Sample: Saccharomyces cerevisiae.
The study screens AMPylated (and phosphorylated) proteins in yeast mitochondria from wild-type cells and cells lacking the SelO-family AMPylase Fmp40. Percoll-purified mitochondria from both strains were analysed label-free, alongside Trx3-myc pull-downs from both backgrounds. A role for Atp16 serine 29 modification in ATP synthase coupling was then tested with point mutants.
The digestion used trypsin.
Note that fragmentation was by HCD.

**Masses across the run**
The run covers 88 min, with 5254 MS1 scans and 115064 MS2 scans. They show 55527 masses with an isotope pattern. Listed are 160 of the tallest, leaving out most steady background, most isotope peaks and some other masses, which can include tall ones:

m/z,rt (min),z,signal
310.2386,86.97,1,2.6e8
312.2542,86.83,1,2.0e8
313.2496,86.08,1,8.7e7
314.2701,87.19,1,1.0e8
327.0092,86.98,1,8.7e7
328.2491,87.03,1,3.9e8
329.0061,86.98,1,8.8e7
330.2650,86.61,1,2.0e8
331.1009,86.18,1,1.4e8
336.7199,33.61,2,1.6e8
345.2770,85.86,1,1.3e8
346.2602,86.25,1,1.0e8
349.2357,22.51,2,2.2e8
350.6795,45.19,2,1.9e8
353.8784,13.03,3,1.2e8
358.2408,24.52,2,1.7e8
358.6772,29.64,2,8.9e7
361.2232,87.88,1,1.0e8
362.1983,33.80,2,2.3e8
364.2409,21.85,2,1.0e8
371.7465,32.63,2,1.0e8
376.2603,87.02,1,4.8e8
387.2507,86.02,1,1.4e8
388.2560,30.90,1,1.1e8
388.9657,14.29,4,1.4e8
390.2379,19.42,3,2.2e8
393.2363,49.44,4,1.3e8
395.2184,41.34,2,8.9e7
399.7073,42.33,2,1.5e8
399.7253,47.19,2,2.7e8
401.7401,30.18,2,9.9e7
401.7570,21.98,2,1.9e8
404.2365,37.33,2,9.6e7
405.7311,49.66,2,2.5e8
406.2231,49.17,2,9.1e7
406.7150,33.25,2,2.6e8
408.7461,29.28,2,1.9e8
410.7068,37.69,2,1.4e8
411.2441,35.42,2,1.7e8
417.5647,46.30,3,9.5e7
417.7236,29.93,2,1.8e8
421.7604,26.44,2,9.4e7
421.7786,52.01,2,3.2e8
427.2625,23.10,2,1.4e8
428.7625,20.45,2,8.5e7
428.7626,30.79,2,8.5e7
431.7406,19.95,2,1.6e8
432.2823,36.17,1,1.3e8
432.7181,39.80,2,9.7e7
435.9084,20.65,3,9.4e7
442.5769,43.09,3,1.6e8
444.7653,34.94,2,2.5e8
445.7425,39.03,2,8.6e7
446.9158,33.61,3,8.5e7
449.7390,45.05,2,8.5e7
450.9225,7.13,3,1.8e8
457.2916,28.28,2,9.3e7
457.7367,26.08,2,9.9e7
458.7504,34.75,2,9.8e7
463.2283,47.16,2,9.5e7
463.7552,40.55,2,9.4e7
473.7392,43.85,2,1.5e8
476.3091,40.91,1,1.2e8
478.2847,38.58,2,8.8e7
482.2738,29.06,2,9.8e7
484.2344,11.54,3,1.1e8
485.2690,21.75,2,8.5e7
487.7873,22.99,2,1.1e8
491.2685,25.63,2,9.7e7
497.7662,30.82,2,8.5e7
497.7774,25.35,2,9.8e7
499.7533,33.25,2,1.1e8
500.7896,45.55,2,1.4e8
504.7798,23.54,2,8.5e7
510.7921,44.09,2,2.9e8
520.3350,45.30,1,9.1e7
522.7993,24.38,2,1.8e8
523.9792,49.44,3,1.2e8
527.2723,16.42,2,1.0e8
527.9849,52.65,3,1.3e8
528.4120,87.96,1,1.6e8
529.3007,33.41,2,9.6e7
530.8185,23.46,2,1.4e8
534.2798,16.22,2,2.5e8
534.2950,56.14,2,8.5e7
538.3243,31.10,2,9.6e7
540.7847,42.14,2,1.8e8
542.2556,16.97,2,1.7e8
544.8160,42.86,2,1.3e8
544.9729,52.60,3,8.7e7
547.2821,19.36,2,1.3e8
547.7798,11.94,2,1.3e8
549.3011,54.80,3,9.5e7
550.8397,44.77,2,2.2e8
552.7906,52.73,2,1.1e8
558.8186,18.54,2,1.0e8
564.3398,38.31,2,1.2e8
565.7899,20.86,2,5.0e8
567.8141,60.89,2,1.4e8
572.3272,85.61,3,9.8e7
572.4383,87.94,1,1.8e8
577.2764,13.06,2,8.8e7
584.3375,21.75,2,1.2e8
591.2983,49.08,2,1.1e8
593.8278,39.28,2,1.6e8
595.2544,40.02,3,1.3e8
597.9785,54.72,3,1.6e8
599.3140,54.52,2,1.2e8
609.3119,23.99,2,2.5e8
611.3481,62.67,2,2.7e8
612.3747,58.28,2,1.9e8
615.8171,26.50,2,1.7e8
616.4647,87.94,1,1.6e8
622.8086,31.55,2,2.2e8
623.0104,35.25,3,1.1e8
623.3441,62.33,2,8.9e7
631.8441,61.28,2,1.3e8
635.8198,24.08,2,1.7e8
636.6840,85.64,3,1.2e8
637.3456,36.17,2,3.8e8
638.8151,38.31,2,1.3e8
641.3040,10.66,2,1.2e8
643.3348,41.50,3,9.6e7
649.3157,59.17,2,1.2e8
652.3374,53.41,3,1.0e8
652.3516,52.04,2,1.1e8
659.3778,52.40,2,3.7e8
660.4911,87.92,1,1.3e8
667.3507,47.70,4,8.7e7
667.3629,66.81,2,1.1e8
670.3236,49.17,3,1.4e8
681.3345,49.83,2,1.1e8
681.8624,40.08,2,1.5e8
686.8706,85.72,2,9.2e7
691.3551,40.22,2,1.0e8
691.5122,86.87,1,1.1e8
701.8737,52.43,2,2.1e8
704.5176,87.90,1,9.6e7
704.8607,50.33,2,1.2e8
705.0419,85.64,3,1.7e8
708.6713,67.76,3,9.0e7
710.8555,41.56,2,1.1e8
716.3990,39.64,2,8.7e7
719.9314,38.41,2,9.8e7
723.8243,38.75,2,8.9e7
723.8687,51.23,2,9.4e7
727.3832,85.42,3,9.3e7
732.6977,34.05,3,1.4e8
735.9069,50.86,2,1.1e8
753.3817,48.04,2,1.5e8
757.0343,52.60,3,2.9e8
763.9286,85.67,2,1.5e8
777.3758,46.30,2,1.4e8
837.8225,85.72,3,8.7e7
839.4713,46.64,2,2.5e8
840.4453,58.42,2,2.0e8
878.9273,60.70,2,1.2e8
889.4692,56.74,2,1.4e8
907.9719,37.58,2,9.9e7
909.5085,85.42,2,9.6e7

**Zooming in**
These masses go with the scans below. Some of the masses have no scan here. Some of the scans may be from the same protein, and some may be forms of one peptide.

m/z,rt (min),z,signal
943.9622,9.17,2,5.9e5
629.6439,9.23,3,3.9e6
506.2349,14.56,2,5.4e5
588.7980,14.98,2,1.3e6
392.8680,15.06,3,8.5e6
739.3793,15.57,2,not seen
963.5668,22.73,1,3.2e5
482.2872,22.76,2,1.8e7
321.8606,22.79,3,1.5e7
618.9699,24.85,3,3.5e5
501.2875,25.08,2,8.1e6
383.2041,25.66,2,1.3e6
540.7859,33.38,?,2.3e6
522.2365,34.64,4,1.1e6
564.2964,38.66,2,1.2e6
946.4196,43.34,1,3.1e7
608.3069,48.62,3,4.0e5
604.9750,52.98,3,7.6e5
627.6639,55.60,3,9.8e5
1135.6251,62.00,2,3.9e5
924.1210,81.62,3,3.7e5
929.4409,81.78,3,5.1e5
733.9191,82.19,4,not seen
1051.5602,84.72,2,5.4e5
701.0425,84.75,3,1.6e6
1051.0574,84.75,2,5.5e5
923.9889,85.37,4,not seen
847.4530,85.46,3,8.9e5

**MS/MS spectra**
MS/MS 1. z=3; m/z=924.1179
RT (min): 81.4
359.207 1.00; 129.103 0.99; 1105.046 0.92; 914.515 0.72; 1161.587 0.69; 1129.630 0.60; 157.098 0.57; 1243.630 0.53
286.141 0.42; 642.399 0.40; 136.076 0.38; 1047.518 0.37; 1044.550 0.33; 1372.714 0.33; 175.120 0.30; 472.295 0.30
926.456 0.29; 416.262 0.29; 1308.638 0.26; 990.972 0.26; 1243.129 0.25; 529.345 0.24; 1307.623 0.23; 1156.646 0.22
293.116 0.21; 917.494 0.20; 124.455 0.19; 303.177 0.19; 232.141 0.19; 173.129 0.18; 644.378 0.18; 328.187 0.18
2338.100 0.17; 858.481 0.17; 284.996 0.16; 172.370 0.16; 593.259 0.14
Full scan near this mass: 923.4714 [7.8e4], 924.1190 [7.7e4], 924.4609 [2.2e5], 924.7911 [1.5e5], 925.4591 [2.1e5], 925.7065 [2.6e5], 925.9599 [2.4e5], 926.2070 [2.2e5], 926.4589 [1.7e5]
Peak identities: 129.103: a2+, 136.076: imm(Y), 157.098: b2+, 175.120: y1+, 286.141: b3+, 293.116: int(EY), 359.207: y3+, 472.295: y4+, 642.399: y6+, 914.515: y9+, 926.456: y17++, 990.972: y18++, 1047.518: y19++, 1105.046: y20++, 1156.646: y11+, 1161.587: y21++, 1243.129: y22++, 1243.630: y22++ isotope, 1307.623: y23++
Peptide: GVEYLDLEEEQLSSLEGSQGLIPSR with a sodium ion in place of a proton (+21.982 Da); the site is not settled
Confidence: 90%
Protein: Mitochondrial import inner membrane translocase subunit TIM23 (TIM23, P32897)

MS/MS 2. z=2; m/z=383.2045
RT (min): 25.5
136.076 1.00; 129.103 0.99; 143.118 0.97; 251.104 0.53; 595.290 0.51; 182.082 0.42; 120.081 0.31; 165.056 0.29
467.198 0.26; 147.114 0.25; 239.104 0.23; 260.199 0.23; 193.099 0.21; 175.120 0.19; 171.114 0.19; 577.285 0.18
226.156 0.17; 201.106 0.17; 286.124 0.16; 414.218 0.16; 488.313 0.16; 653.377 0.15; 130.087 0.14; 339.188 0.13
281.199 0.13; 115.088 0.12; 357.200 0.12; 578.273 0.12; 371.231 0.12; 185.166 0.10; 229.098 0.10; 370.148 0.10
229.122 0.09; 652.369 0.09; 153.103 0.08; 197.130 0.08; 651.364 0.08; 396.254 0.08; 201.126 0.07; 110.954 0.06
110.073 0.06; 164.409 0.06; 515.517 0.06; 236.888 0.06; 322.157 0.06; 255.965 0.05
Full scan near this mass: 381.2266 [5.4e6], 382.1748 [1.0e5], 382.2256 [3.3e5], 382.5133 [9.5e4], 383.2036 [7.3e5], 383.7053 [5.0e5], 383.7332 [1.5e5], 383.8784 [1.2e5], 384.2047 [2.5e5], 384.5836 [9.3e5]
Peak identities: 136.076: imm(Y), 143.118: a2+, 153.103: b2-H2O+, 171.114: b2+, 182.082: y1+, 226.156: int(KP), 239.104: y2+, 281.199: b3-H2O+, 286.124: int(PMG), 357.200: int(KPM), 370.148: y3+, 396.254: b4+, 414.218: int(KPMG), 467.198: y4+, 578.273: y5-NH3+, 595.290: y5+
Peptide: GLKPMGY
Confidence: 98%
Protein: Mitochondrial import inner membrane translocase subunit TIM23 (TIM23, P32897)

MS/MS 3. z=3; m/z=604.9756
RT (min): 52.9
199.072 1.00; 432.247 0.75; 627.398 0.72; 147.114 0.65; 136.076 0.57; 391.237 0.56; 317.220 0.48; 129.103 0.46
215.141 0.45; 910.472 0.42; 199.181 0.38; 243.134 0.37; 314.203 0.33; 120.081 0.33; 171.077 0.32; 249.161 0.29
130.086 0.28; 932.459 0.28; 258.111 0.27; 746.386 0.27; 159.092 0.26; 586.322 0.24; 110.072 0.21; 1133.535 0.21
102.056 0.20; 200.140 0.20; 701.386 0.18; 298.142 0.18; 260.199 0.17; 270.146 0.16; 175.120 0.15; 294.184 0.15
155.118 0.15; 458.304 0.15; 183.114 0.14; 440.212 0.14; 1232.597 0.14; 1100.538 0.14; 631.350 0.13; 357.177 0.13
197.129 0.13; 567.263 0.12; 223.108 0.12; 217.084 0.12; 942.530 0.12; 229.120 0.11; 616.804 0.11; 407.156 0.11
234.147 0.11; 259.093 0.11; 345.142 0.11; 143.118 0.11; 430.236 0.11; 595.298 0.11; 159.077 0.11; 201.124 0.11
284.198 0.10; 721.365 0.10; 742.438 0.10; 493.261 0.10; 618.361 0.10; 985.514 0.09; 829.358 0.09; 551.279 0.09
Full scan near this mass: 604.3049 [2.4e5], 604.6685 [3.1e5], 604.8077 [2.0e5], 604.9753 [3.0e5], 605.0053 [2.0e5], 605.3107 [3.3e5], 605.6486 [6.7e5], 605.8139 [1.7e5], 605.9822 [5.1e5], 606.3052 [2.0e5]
Peak identities: 102.056: imm(E), 110.072: imm(H), 120.081: imm(F), 129.103: y1-H2O+, 130.086: y1-NH3+, 147.114: y1+, 215.141: a2+, 243.134: b2+, 260.199: y2+, 458.304: y4+, 493.261: y8++, 701.386: y6+, 721.365: y12++, 985.514: y8+, 1100.538: y9+
Peptide: IEELDLDFHNEPTLK
Confidence: 99%
Protein: Glycerol kinase (GUT1, P32190)

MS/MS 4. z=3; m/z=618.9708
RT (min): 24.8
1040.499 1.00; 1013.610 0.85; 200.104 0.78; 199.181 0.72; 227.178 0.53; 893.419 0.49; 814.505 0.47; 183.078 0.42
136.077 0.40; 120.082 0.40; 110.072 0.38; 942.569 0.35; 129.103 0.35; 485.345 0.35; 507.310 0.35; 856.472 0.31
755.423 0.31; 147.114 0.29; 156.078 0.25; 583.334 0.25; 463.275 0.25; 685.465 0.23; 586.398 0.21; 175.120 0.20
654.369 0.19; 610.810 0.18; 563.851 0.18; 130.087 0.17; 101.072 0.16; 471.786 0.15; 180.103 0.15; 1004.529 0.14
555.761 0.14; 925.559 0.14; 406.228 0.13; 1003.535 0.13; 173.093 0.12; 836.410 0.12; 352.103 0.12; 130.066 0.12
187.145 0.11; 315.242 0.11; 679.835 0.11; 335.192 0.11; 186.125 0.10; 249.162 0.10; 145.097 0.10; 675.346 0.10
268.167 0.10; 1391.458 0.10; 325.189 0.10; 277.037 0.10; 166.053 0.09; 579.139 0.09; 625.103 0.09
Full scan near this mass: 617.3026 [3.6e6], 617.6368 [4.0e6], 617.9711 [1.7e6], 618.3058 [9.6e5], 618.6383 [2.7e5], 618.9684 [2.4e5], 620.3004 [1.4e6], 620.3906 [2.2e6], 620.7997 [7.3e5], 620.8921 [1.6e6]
Peak identities: 101.072: imm(Q), 110.072: imm(H), 120.082: imm(F), 145.097: a2+, 173.093: b2+, 175.120: y1+, 268.167: b3-H2O+, 583.334: y5+, 654.369: y6+, 755.423: y7+, 856.472: y8+, 1003.535: y9+
Peptide: ATIM(+15.99)GM(+15.99)SQFTTASHIAR
Confidence: 90%
Protein: Glycerol kinase (GUT1, P32190)

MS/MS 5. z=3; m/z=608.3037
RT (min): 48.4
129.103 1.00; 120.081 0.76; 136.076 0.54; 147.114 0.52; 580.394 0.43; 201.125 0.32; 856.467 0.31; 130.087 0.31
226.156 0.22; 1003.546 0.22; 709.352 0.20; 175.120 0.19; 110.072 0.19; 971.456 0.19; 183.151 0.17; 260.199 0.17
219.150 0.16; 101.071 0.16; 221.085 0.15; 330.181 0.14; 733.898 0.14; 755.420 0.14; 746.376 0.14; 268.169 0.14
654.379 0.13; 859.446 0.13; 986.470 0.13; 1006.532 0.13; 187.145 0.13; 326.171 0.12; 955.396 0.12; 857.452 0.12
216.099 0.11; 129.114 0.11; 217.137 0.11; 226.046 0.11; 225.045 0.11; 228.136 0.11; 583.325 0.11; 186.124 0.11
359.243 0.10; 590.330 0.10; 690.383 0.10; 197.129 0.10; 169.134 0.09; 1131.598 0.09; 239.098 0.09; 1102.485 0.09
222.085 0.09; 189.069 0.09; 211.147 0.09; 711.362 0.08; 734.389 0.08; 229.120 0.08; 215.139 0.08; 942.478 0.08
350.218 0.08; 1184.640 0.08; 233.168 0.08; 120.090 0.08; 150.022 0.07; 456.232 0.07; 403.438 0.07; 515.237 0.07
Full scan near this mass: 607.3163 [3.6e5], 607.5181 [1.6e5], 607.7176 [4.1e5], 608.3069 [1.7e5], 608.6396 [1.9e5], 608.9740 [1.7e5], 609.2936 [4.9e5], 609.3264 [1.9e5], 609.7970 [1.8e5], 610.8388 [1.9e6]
Against scan 4, this peptide measures about 32.00 Da lighter. Shared peaks include scan 4's y1+, y5+, y6+, y7+, y8+ and y9+.
Peak identities: 101.071: imm(Q), 110.072: imm(H), 120.081: imm(F), 129.114: imm(R), 175.120: y1+, 268.169: b3-H2O+, 359.243: y3+, 456.232: b5-H2O+, 583.325: y5+, 654.379: y6+, 755.420: y7+, 856.467: y8+, 1003.546: y9+, 1131.598: y10+
Peptide: ATIMGMSQFTTASHIAR
Confidence: 99%
Protein: Glycerol kinase (GUT1, P32190)

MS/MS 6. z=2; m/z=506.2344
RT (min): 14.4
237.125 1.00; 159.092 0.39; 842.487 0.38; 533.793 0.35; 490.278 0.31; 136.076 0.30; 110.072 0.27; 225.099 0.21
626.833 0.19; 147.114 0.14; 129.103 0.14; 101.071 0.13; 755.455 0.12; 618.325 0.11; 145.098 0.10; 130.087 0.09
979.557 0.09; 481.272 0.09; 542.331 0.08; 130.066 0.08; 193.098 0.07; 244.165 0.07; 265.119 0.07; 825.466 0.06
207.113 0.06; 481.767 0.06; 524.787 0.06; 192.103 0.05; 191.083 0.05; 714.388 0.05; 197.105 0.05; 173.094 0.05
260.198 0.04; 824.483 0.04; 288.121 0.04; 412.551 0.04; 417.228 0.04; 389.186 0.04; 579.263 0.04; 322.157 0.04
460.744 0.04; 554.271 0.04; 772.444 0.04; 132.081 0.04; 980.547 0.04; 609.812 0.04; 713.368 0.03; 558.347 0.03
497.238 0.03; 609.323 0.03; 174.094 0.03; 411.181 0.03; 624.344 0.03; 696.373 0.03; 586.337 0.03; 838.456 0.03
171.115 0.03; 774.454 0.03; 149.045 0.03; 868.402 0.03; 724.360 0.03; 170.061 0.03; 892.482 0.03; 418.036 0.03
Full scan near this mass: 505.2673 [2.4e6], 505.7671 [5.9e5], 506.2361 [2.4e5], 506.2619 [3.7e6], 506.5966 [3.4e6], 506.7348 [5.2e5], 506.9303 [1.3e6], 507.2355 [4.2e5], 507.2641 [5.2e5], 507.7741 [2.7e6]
Peak identities: 207.113: a2+, 322.157: y2+, 389.186: y7++, 579.263: y5+
Peptide: SFPTAGEM(+15.99)R
Confidence: 90%
Protein: Putative mitochondrial carrier protein PET8 (PET8, P38921)

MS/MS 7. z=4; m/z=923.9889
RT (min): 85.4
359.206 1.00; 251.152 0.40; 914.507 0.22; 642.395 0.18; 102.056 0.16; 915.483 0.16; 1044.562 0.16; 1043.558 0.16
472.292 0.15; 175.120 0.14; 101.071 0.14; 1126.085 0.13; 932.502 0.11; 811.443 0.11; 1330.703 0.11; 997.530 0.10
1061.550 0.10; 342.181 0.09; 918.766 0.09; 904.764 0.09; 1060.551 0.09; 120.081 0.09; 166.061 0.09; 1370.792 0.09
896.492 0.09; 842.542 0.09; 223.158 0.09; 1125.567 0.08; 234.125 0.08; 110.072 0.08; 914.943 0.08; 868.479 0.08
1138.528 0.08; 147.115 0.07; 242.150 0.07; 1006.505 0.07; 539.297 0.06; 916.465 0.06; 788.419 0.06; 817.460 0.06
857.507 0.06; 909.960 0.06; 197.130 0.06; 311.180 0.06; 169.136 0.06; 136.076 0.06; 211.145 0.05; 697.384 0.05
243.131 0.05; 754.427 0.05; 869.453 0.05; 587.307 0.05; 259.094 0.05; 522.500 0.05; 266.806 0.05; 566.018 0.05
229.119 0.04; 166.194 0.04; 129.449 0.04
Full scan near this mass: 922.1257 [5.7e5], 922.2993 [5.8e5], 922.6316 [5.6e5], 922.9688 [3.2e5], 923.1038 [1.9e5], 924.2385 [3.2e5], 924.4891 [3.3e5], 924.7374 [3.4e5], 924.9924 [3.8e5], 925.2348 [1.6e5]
Relative to scan 1, the neutral mass is about 922.59 Da heavier. The peaks in common include that scan's y1+, y3+, y4+, y6+ and y9+.
Peak identities: 101.071: imm(Q), 102.056: imm(E), 110.072: imm(H), 136.076: imm(Y), 175.120: y1+, 211.145: int(PL), 223.158: a2+, 229.119: int(LD), 242.150: int(QL), 251.152: b2+, 259.094: int(EE), 342.181: y3-NH3+, 359.206: y3+, 472.292: y4+, 642.395: y6+, 697.384: b13++, 788.419: b21+++, 811.443: b15++, 817.460: b8+, 896.492: y9-H2O+, 914.507: y9+, 915.483: y17++, 932.502: b17++, 1043.558: y10+, 1044.562: y10+ isotope, 1061.550: b19++, 1125.567: b20++, 1330.703: y13+
Peptide: LHPLAGLDKGVEYLDLEEEQLSSLEGSQGLIPSR
Confidence: 90%
Protein: Mitochondrial import inner membrane translocase subunit TIM23 (TIM23, P32897)

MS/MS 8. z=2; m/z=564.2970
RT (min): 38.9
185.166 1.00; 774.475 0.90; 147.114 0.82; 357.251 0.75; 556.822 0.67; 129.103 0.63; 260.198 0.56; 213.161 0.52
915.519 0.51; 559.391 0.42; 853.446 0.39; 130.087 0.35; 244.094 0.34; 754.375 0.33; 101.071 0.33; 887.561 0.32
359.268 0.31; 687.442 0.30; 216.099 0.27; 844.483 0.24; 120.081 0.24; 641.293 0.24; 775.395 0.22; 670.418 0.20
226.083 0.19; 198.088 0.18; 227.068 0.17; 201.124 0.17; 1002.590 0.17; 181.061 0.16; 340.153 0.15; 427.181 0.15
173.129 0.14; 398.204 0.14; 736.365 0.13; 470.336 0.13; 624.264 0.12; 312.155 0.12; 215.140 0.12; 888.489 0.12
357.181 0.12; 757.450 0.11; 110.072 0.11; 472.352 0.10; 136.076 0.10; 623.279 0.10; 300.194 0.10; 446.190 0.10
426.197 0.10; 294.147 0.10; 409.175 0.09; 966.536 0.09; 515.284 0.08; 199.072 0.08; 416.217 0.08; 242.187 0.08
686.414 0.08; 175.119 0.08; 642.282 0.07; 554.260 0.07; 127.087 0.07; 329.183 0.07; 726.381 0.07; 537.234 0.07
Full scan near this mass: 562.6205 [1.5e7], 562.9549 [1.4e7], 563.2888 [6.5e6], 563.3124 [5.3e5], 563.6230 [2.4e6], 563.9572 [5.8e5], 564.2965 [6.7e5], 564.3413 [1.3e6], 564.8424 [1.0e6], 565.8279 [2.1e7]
Peak identities: 120.081: imm(F), 129.103: y1-H2O+, 130.087: y1-NH3+, 147.114: y1+, 242.187: y2-H2O+, 260.198: y2+
Peptide: TGFM(+15.99)NLSTLK
Confidence: 60%
Protein: Glycerol kinase (GUT1, P32190), if the peptide is right
Likely interfering peptide: VLAGTTDIPLK, charge 2, m/z 564.34; its peaks: 213.161: b2+, 357.251: y3+, 470.336: y4+, 844.483: y8+, 915.519: y9+

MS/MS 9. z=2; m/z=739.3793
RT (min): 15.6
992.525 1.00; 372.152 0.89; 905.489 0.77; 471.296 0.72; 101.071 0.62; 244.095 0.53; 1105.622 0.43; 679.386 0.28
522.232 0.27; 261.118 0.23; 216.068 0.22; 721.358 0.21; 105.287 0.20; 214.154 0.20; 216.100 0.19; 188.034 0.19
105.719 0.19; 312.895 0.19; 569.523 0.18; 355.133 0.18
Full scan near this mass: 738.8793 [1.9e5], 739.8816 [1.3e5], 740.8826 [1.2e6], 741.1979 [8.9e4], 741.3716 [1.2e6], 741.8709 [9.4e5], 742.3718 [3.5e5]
Peak identities: 101.071: imm(Q), 216.100: a2+, 244.095: b2+, 355.133: b3-NH3+, 372.152: b3+, 471.296: y4+, 679.386: y6+, 905.489: y8+, 992.525: y9+, 1105.622: y10+
Peptide: NEQISPEAHPNLK picked at isotope +1
Confidence: 99%
Protein: Glycerol kinase (GUT1, P32190)

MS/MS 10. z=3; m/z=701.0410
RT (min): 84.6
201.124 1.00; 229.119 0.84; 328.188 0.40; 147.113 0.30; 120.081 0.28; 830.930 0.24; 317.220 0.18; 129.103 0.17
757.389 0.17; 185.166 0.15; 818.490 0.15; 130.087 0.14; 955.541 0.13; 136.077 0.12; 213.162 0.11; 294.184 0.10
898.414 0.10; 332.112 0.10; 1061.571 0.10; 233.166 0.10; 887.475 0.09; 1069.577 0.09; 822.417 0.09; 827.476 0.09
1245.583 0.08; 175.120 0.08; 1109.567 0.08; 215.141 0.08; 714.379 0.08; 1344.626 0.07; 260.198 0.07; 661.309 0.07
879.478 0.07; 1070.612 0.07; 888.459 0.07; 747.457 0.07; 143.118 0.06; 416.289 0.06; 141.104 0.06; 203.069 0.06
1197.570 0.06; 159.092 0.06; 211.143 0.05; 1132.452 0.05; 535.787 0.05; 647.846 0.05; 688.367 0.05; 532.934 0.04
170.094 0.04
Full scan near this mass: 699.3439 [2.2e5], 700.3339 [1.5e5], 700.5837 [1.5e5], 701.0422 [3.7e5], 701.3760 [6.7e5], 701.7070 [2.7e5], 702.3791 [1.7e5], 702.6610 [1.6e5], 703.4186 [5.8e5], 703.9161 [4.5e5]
Peak identities: 120.081: imm(F), 129.103: y1-H2O+, 130.087: y1-NH3+, 147.113: y1+, 185.166: int(LV-CO), 201.124: a2+, 203.069: int(SD), 213.162: int(LV), 229.119: b2+, 260.198: y2+, 317.220: y3+, 328.188: b3+, 332.112: int(SDE), 416.289: y4+, 647.846: y12-NH3++, 747.457: y7+, 757.389: y14++, 818.490: y8+, 822.417: y15-NH3++, 830.930: y15++, 887.475: y16++, 955.541: y9+, 1069.577: y10+
Peptide: DLVIFSDELNHASMIVGIK
Confidence: 99%
Protein: 5-aminolevulinate synthase, mitochondrial (HEM1, P09950)

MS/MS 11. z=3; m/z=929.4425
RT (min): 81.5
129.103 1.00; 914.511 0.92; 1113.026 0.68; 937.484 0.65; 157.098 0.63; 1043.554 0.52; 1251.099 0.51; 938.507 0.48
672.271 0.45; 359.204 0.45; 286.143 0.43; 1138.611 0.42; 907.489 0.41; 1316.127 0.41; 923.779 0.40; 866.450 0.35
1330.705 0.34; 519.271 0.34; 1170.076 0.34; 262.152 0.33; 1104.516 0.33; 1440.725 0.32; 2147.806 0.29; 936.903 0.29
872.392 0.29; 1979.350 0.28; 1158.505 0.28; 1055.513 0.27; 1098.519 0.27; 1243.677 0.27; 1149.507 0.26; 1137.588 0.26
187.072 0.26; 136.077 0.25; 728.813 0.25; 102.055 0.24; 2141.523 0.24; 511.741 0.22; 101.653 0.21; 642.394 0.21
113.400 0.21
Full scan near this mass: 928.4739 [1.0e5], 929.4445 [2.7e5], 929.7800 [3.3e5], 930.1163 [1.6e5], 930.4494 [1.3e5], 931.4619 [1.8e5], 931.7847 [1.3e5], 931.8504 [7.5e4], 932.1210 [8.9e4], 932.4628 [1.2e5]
Peak identities: 102.055: imm(E), 129.103: a2+, 136.077: imm(Y), 157.098: b2+, 187.072: int(EG), 262.152: y2+, 286.143: b3+, 359.204: y3+, 642.394: y6+, 914.511: y9+, 923.779: p-NH3+++, 1043.554: y10+, 1055.513: y19++, 1104.516: y20-NH3++, 1113.026: y20++, 1243.677: y12+, 1251.099: y22++, 1330.705: y13+
Peptide: GVEYLDLEEEQLSSLEGSQGLIPSR with a calcium ion in place of two protons (+37.947 Da); the site is not settled
Confidence: 40%
Protein: Mitochondrial import inner membrane translocase subunit TIM23 (TIM23, P32897), if the peptide is right

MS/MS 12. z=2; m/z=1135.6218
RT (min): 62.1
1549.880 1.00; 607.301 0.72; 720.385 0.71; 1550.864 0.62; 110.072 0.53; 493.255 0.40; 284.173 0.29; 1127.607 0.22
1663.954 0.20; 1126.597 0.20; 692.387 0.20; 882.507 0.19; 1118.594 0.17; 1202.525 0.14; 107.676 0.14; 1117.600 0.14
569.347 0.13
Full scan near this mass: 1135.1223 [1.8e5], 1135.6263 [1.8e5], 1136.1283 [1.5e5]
Peak identities: 110.072: imm(H), 284.173: y2+, 493.255: b5+, 569.347: y5+, 607.301: b6+, 692.387: a7+, 720.385: b7+, 882.507: y8+, 1126.597: p-NH3++, 1127.607: b11-H2O+, 1549.880: y14+
Peptide: NIAGHNIPTLNLEAELATLHK picked at isotope +1
Confidence: 70%
Competing matches: NIAGHNIPTLN(+0.98)LEAELATLHK, probability 20%
Either deamidation, or the instrument picked a heavier isotope.
Protein: 5-aminolevulinate synthase, mitochondrial (HEM1, P09950)

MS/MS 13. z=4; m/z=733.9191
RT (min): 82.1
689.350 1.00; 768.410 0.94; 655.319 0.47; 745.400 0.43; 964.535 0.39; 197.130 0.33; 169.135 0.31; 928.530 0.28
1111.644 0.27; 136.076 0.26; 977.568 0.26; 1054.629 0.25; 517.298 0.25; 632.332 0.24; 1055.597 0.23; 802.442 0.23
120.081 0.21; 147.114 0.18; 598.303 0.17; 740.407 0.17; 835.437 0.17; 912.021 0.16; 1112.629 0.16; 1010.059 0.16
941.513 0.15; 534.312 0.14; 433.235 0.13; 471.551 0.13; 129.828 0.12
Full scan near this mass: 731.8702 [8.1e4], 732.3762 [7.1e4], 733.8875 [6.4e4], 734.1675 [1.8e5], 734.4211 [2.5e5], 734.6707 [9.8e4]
Peak identities: 120.081: imm(F), 147.114: y1+, 169.135: int(PV-CO), 197.130: int(PV), 433.235: b8++, 517.298: y5+, 598.303: b5+, 632.332: y6+, 655.319: b6+, 689.350: y7+, 768.410: b7+, 802.442: y8+, 928.530: y18++, 964.535: b9+, 1111.644: y11+
Peptide: AFHELGIPVIPNPSHIVPVLIGN(+0.98)ADLAK
Confidence: 85%
Protein: 5-aminolevulinate synthase, mitochondrial (HEM1, P09950)

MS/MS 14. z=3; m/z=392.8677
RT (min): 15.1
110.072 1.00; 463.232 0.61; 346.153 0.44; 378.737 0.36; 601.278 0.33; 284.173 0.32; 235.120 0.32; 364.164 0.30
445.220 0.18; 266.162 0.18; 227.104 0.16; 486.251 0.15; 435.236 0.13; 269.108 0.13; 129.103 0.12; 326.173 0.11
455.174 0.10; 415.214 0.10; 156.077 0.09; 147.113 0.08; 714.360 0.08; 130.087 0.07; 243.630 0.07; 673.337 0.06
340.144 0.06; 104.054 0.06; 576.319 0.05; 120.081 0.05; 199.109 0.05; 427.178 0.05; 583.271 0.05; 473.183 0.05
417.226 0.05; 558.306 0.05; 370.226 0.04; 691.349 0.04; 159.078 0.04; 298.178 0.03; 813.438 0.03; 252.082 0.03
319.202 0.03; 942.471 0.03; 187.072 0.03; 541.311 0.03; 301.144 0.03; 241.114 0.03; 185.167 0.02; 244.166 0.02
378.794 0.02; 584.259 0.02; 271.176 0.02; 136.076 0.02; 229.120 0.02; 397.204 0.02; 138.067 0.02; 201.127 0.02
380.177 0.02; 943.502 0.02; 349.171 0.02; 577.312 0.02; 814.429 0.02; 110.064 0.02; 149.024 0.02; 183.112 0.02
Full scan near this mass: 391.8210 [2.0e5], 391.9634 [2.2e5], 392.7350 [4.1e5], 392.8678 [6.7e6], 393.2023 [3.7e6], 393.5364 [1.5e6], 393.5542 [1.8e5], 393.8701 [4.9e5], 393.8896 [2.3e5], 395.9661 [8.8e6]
Peak identities: 104.054: imm(M), 110.072: imm(H), 129.103: y1-H2O+, 130.087: y1-NH3+, 147.113: y1+, 159.078: int(DA-CO), 187.072: int(DA), 199.109: int(PE-CO), 227.104: int(PE), 229.120: int(EV), 235.120: b2+, 241.114: int(MH-CO), 243.630: y4++, 266.162: y2-H2O+, 269.108: int(MH), 284.173: y2+, 301.144: y5++, 326.173: int(PEV), 340.144: int(AMH), 346.153: b3-H2O+, 349.171: y6-NH3++, 364.164: b3+, 397.204: y3-H2O+, 415.214: y3+, 435.236: a4+, 445.220: b4-H2O+, 455.174: int(DAMH), 463.232: b4+, 486.251: y4+, 558.306: b5-H2O+, 576.319: b5+, 583.271: y5-H2O+, 584.259: y5-NH3+, 601.278: y5+, 673.337: b6-H2O+, 691.349: b6+, 714.360: y6+, 813.438: y7+, 942.471: y8+
Peptide: HPEVLDAMHK
Confidence: 99%
Protein: 5-aminolevulinate synthase, mitochondrial (HEM1, P09950)

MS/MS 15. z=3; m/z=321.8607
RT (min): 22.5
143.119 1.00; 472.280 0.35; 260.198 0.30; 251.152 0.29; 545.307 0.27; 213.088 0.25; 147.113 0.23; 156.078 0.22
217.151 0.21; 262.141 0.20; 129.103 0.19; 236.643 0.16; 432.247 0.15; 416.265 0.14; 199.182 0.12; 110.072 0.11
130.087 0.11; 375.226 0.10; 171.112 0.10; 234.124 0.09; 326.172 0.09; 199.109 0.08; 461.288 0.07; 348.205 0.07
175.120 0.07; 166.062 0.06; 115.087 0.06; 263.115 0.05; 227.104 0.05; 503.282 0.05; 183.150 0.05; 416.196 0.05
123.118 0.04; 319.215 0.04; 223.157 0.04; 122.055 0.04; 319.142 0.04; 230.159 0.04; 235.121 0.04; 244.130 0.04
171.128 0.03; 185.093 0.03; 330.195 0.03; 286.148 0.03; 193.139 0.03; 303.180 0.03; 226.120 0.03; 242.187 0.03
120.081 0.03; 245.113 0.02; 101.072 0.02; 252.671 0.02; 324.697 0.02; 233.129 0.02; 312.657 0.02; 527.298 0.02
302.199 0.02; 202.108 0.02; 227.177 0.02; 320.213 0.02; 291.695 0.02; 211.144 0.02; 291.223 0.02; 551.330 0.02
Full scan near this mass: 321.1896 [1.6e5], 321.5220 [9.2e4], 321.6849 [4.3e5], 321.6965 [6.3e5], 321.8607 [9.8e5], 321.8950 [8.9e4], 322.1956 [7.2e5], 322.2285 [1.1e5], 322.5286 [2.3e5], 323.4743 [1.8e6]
Peak identities: 110.072: imm(H), 129.103: y1-H2O+, 130.087: y1-NH3+, 147.113: y1+, 223.157: a2+, 244.130: y2-H2O+, 245.113: y2-NH3+, 251.152: b2+, 262.141: y2+, 320.213: a3+, 330.195: b3-H2O+, 348.205: b3+, 375.226: y3+, 432.247: y4+, 461.288: b4+, 503.282: y5+
Peptide: LHPLAGLDK
Confidence: 99%
Protein: Mitochondrial import inner membrane translocase subunit TIM23 (TIM23, P32897)

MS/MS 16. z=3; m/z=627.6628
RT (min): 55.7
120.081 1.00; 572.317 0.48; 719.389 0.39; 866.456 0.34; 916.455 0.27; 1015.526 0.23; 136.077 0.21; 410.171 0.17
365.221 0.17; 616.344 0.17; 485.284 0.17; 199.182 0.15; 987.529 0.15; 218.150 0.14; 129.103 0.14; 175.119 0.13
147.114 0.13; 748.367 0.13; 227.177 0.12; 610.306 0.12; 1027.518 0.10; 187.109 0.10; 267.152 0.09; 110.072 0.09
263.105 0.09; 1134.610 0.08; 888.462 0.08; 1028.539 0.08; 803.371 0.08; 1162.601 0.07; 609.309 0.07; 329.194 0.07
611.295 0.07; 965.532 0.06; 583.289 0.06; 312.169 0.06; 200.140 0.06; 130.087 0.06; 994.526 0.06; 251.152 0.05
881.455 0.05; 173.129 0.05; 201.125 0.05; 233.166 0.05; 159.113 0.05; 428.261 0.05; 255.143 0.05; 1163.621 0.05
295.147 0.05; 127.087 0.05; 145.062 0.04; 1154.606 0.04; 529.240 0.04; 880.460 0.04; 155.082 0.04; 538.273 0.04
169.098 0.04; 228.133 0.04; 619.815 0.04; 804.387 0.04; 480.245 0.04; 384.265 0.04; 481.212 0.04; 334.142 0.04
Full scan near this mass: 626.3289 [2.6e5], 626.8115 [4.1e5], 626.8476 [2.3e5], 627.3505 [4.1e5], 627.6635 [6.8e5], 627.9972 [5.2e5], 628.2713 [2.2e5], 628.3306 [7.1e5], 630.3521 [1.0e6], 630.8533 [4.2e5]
Peak identities: 120.081: imm(F), 127.087: int(GP-CO), 136.077: imm(Y), 145.062: int(SG), 155.082: int(GP), 169.098: int(PA), 175.119: y1+, 255.143: y2-NH3+, 267.152: int(FF-CO), 295.147: int(FF), 312.169: y3-NH3+, 329.194: y3+, 428.261: y4+, 485.284: y5+, 572.317: y6+, 719.389: y7+, 748.367: b6+, 866.456: y8+, 888.462: a8+, 916.455: b8+, 965.532: y9+, 987.529: a9+, 1015.526: b9+, 1162.601: b10+
Peptide: IYREEGPAVFFSGVGPR
Confidence: 99%
Protein: Putative mitochondrial carrier protein PET8 (PET8, P38921)

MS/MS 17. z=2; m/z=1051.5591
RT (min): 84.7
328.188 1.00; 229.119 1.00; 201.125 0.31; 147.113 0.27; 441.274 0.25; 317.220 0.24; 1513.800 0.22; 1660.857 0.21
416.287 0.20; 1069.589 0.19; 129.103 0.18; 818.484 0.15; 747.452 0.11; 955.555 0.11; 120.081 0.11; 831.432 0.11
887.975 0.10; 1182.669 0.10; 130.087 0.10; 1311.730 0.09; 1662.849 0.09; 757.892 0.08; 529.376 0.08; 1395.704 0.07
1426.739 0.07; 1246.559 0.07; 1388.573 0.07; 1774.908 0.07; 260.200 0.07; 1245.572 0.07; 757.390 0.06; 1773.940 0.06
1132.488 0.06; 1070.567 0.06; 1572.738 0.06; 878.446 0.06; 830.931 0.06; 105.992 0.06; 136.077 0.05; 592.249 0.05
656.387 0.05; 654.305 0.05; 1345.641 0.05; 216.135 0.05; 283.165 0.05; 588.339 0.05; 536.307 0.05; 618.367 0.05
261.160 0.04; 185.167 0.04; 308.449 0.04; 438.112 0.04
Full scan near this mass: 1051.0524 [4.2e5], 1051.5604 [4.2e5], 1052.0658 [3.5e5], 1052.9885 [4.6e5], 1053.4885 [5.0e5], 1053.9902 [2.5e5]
Peak identities: 120.081: imm(F), 129.103: y1-H2O+, 130.087: y1-NH3+, 147.113: y1+, 201.125: a2+, 229.119: b2+, 260.200: y2+, 261.160: int(IF), 317.220: y3+, 328.188: b3+, 416.287: y4+, 441.274: b4+, 529.376: y5+, 588.339: b5+, 747.452: y7+, 757.390: y14++, 757.892: y14++ isotope, 818.484: y8+, 830.931: y15++, 831.432: y15++ isotope, 878.446: y16-H2O++, 955.555: y9+, 1069.589: y10+, 1182.669: y11+, 1311.730: y12+, 1426.739: y13+, 1513.800: y14+, 1572.738: b14+, 1660.857: y15+, 1773.940: y16+
Peptide: DLVIFSDELNHASMIVGIK picked at isotope +1
Confidence: 99%
Protein: 5-aminolevulinate synthase, mitochondrial (HEM1, P09950)

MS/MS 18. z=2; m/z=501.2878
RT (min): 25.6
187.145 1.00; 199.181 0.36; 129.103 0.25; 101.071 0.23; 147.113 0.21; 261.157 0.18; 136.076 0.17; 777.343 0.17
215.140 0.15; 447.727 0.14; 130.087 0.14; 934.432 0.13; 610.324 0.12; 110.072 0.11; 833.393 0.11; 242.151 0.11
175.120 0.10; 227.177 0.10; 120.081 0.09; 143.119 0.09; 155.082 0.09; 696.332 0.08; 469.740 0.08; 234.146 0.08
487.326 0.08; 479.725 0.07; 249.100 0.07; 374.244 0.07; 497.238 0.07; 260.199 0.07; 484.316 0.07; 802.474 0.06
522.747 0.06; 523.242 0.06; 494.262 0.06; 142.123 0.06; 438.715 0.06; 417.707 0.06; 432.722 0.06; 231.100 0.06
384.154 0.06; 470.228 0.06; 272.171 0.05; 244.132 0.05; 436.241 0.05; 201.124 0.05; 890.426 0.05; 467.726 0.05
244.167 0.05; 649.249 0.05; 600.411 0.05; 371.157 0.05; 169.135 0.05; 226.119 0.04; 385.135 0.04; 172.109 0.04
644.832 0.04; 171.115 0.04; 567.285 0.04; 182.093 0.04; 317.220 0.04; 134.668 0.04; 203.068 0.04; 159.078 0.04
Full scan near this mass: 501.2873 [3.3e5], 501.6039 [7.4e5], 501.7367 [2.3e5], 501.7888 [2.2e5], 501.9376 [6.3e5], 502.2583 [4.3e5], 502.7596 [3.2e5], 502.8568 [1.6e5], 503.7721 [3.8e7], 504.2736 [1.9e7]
Peak identities: 101.071: a1+, 129.103: y1-H2O+, 130.087: y1-NH3+, 147.113: y1+, 172.109: a2+, 182.093: b2-H2O+, 244.132: y2-NH3+, 244.167: y4++, 261.157: y2+, 374.244: y3+, 384.154: b4-H2O+, 385.135: b4-NH3+, 487.326: y4+, 497.238: b5-H2O+, 600.411: y5+, 610.324: b6-H2O+, 802.474: y7+
Peptide: QASDILINK
Confidence: 99%
Protein: 5-aminolevulinate synthase, mitochondrial (HEM1, P09950)

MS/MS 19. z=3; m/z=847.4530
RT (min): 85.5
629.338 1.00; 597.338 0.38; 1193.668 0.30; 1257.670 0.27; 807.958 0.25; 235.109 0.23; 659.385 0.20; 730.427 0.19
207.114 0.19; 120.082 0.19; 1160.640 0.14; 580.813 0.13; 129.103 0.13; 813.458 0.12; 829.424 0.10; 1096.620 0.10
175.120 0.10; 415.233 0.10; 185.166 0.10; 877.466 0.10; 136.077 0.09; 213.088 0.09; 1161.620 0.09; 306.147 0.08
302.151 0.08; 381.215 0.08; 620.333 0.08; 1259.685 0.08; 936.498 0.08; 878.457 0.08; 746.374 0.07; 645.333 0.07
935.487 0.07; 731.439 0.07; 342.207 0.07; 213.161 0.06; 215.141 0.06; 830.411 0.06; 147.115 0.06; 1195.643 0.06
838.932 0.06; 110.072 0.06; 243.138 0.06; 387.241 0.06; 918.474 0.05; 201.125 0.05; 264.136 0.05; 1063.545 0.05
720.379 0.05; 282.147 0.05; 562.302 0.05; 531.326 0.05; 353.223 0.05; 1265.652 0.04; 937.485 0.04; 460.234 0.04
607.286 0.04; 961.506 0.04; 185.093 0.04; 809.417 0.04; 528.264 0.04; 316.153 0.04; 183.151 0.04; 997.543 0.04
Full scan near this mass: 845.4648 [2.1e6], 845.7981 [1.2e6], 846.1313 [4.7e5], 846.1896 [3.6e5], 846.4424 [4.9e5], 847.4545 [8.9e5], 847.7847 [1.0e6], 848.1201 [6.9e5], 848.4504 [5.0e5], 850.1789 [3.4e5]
Peak identities: 120.082: imm(F), 175.120: y1+, 185.093: int(PS), 207.114: a2+, 215.141: int(TL), 235.109: b2+, 264.136: int(PPS-H2O), 282.147: int(PPS), 302.151: int(PGF), 306.147: b3+, 381.215: int(PPSV), 415.233: int(PGFI), 531.326: y5+, 562.302: int(PGFIF), 580.813: y12++, 597.338: y13-CH4SO++, 607.286: b6+, 620.333: y13-H2O++, 629.338: y13++, 659.385: y7+, 720.379: b7+, 730.427: y8+, 813.458: y9-CH4SO+, 877.466: y9+, 1063.545: y11+, 1096.620: y12-CH4SO+, 1193.668: y13-CH4SO+, 1257.670: y13+, 1265.652: b12-H2O+
Peptide: SFAPGFIFTTTLPPSVM(+15.99)AGATAAIR
Confidence: 99%
Protein: 5-aminolevulinate synthase, mitochondrial (HEM1, P09950)

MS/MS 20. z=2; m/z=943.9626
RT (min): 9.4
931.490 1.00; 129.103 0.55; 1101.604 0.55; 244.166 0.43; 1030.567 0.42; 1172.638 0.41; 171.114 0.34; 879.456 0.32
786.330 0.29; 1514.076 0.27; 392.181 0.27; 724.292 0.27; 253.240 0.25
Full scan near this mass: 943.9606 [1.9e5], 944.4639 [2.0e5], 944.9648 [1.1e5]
Peak identities: 129.103: y1-H2O+, 171.114: a2+, 244.166: y2+, 786.330: b8+, 931.490: y9+, 1030.567: y10+, 1101.604: y11+, 1172.638: y12+
Peptide: TPTDDANAAVGGQDTTKPK
Confidence: 90%
Protein: Mitochondrial import inner membrane translocase subunit TIM23 (TIM23, P32897)

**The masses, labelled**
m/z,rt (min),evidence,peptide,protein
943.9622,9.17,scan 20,TPTDDANAAVGGQDTTKPK,TIM23
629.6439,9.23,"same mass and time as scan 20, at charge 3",TPTDDANAAVGGQDTTKPK,TIM23
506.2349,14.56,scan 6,SFPTAGEM(+15.99)R,PET8
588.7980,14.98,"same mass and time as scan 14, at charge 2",HPEVLDAMHK,HEM1
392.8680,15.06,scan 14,HPEVLDAMHK,HEM1
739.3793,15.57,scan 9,NEQISPEAHPNLK picked at isotope +1,GUT1
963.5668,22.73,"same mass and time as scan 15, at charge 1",LHPLAGLDK,TIM23
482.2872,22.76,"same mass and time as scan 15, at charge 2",LHPLAGLDK,TIM23
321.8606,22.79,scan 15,LHPLAGLDK,TIM23
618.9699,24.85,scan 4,ATIM(+15.99)GM(+15.99)SQFTTASHIAR,GUT1
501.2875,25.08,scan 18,QASDILINK,HEM1
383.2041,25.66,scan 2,GLKPMGY,TIM23
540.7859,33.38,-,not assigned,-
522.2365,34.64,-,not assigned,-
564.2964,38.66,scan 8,TGFM(+15.99)NLSTLK (uncertain),"GUT1, if the peptide is right"
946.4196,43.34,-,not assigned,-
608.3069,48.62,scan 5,ATIMGMSQFTTASHIAR,GUT1
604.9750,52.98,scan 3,IEELDLDFHNEPTLK,GUT1
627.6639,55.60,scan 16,IYREEGPAVFFSGVGPR,PET8
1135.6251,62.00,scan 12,NIAGHNIPTLNLEAELATLHK picked at isotope +1 (uncertain),HEM1
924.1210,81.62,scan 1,"GVEYLDLEEEQLSSLEGSQGLIPSR plus a sodium ion in place of a proton (+21.982 Da), site not determined",TIM23
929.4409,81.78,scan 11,GVEYLDLEEEQLSSLEGSQGLIPSR with a calcium ion in place of two protons (+37.947 Da); the site is not settled (only a guess),"TIM23, if the peptide is right"
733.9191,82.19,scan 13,AFHELGIPVIPNPSHIVPVLIGN(+0.98)ADLAK,HEM1
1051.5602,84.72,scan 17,DLVIFSDELNHASMIVGIK picked at isotope +1,HEM1
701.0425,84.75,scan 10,DLVIFSDELNHASMIVGIK,HEM1
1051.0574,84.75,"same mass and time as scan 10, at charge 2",DLVIFSDELNHASMIVGIK,HEM1
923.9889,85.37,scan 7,LHPLAGLDKGVEYLDLEEEQLSSLEGSQGLIPSR,TIM23
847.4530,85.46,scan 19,SFAPGFIFTTTLPPSVM(+15.99)AGATAAIR,HEM1

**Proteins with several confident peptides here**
- Scans 1, 2, 7, 15 and 20: 5 peptides of Mitochondrial import inner membrane translocase subunit TIM23 (TIM23, P32897). These scans cover residues 9-27, 58-91 and 194-200 of its 222 residues. Scan 11 may belong here too.
- Scans 3, 4, 5 and 9: 3 peptides of Glycerol kinase (GUT1, P32190). These scans cover residues 132-146, 515-531 and 653-665 of its 709 residues. Scan 8 may belong here too.
- Scans 6 and 16: 2 peptides of Putative mitochondrial carrier protein PET8 (PET8, P38921). These scans cover residues 234-250 and 275-283 of its 284 residues.
- Scans 10, 12, 13, 14, 17, 18 and 19: 6 peptides of 5-aminolevulinate synthase, mitochondrial (HEM1, P09950). These scans cover residues 129-138, 152-172, 199-217, 358-382 and 404-440 of its 548 residues.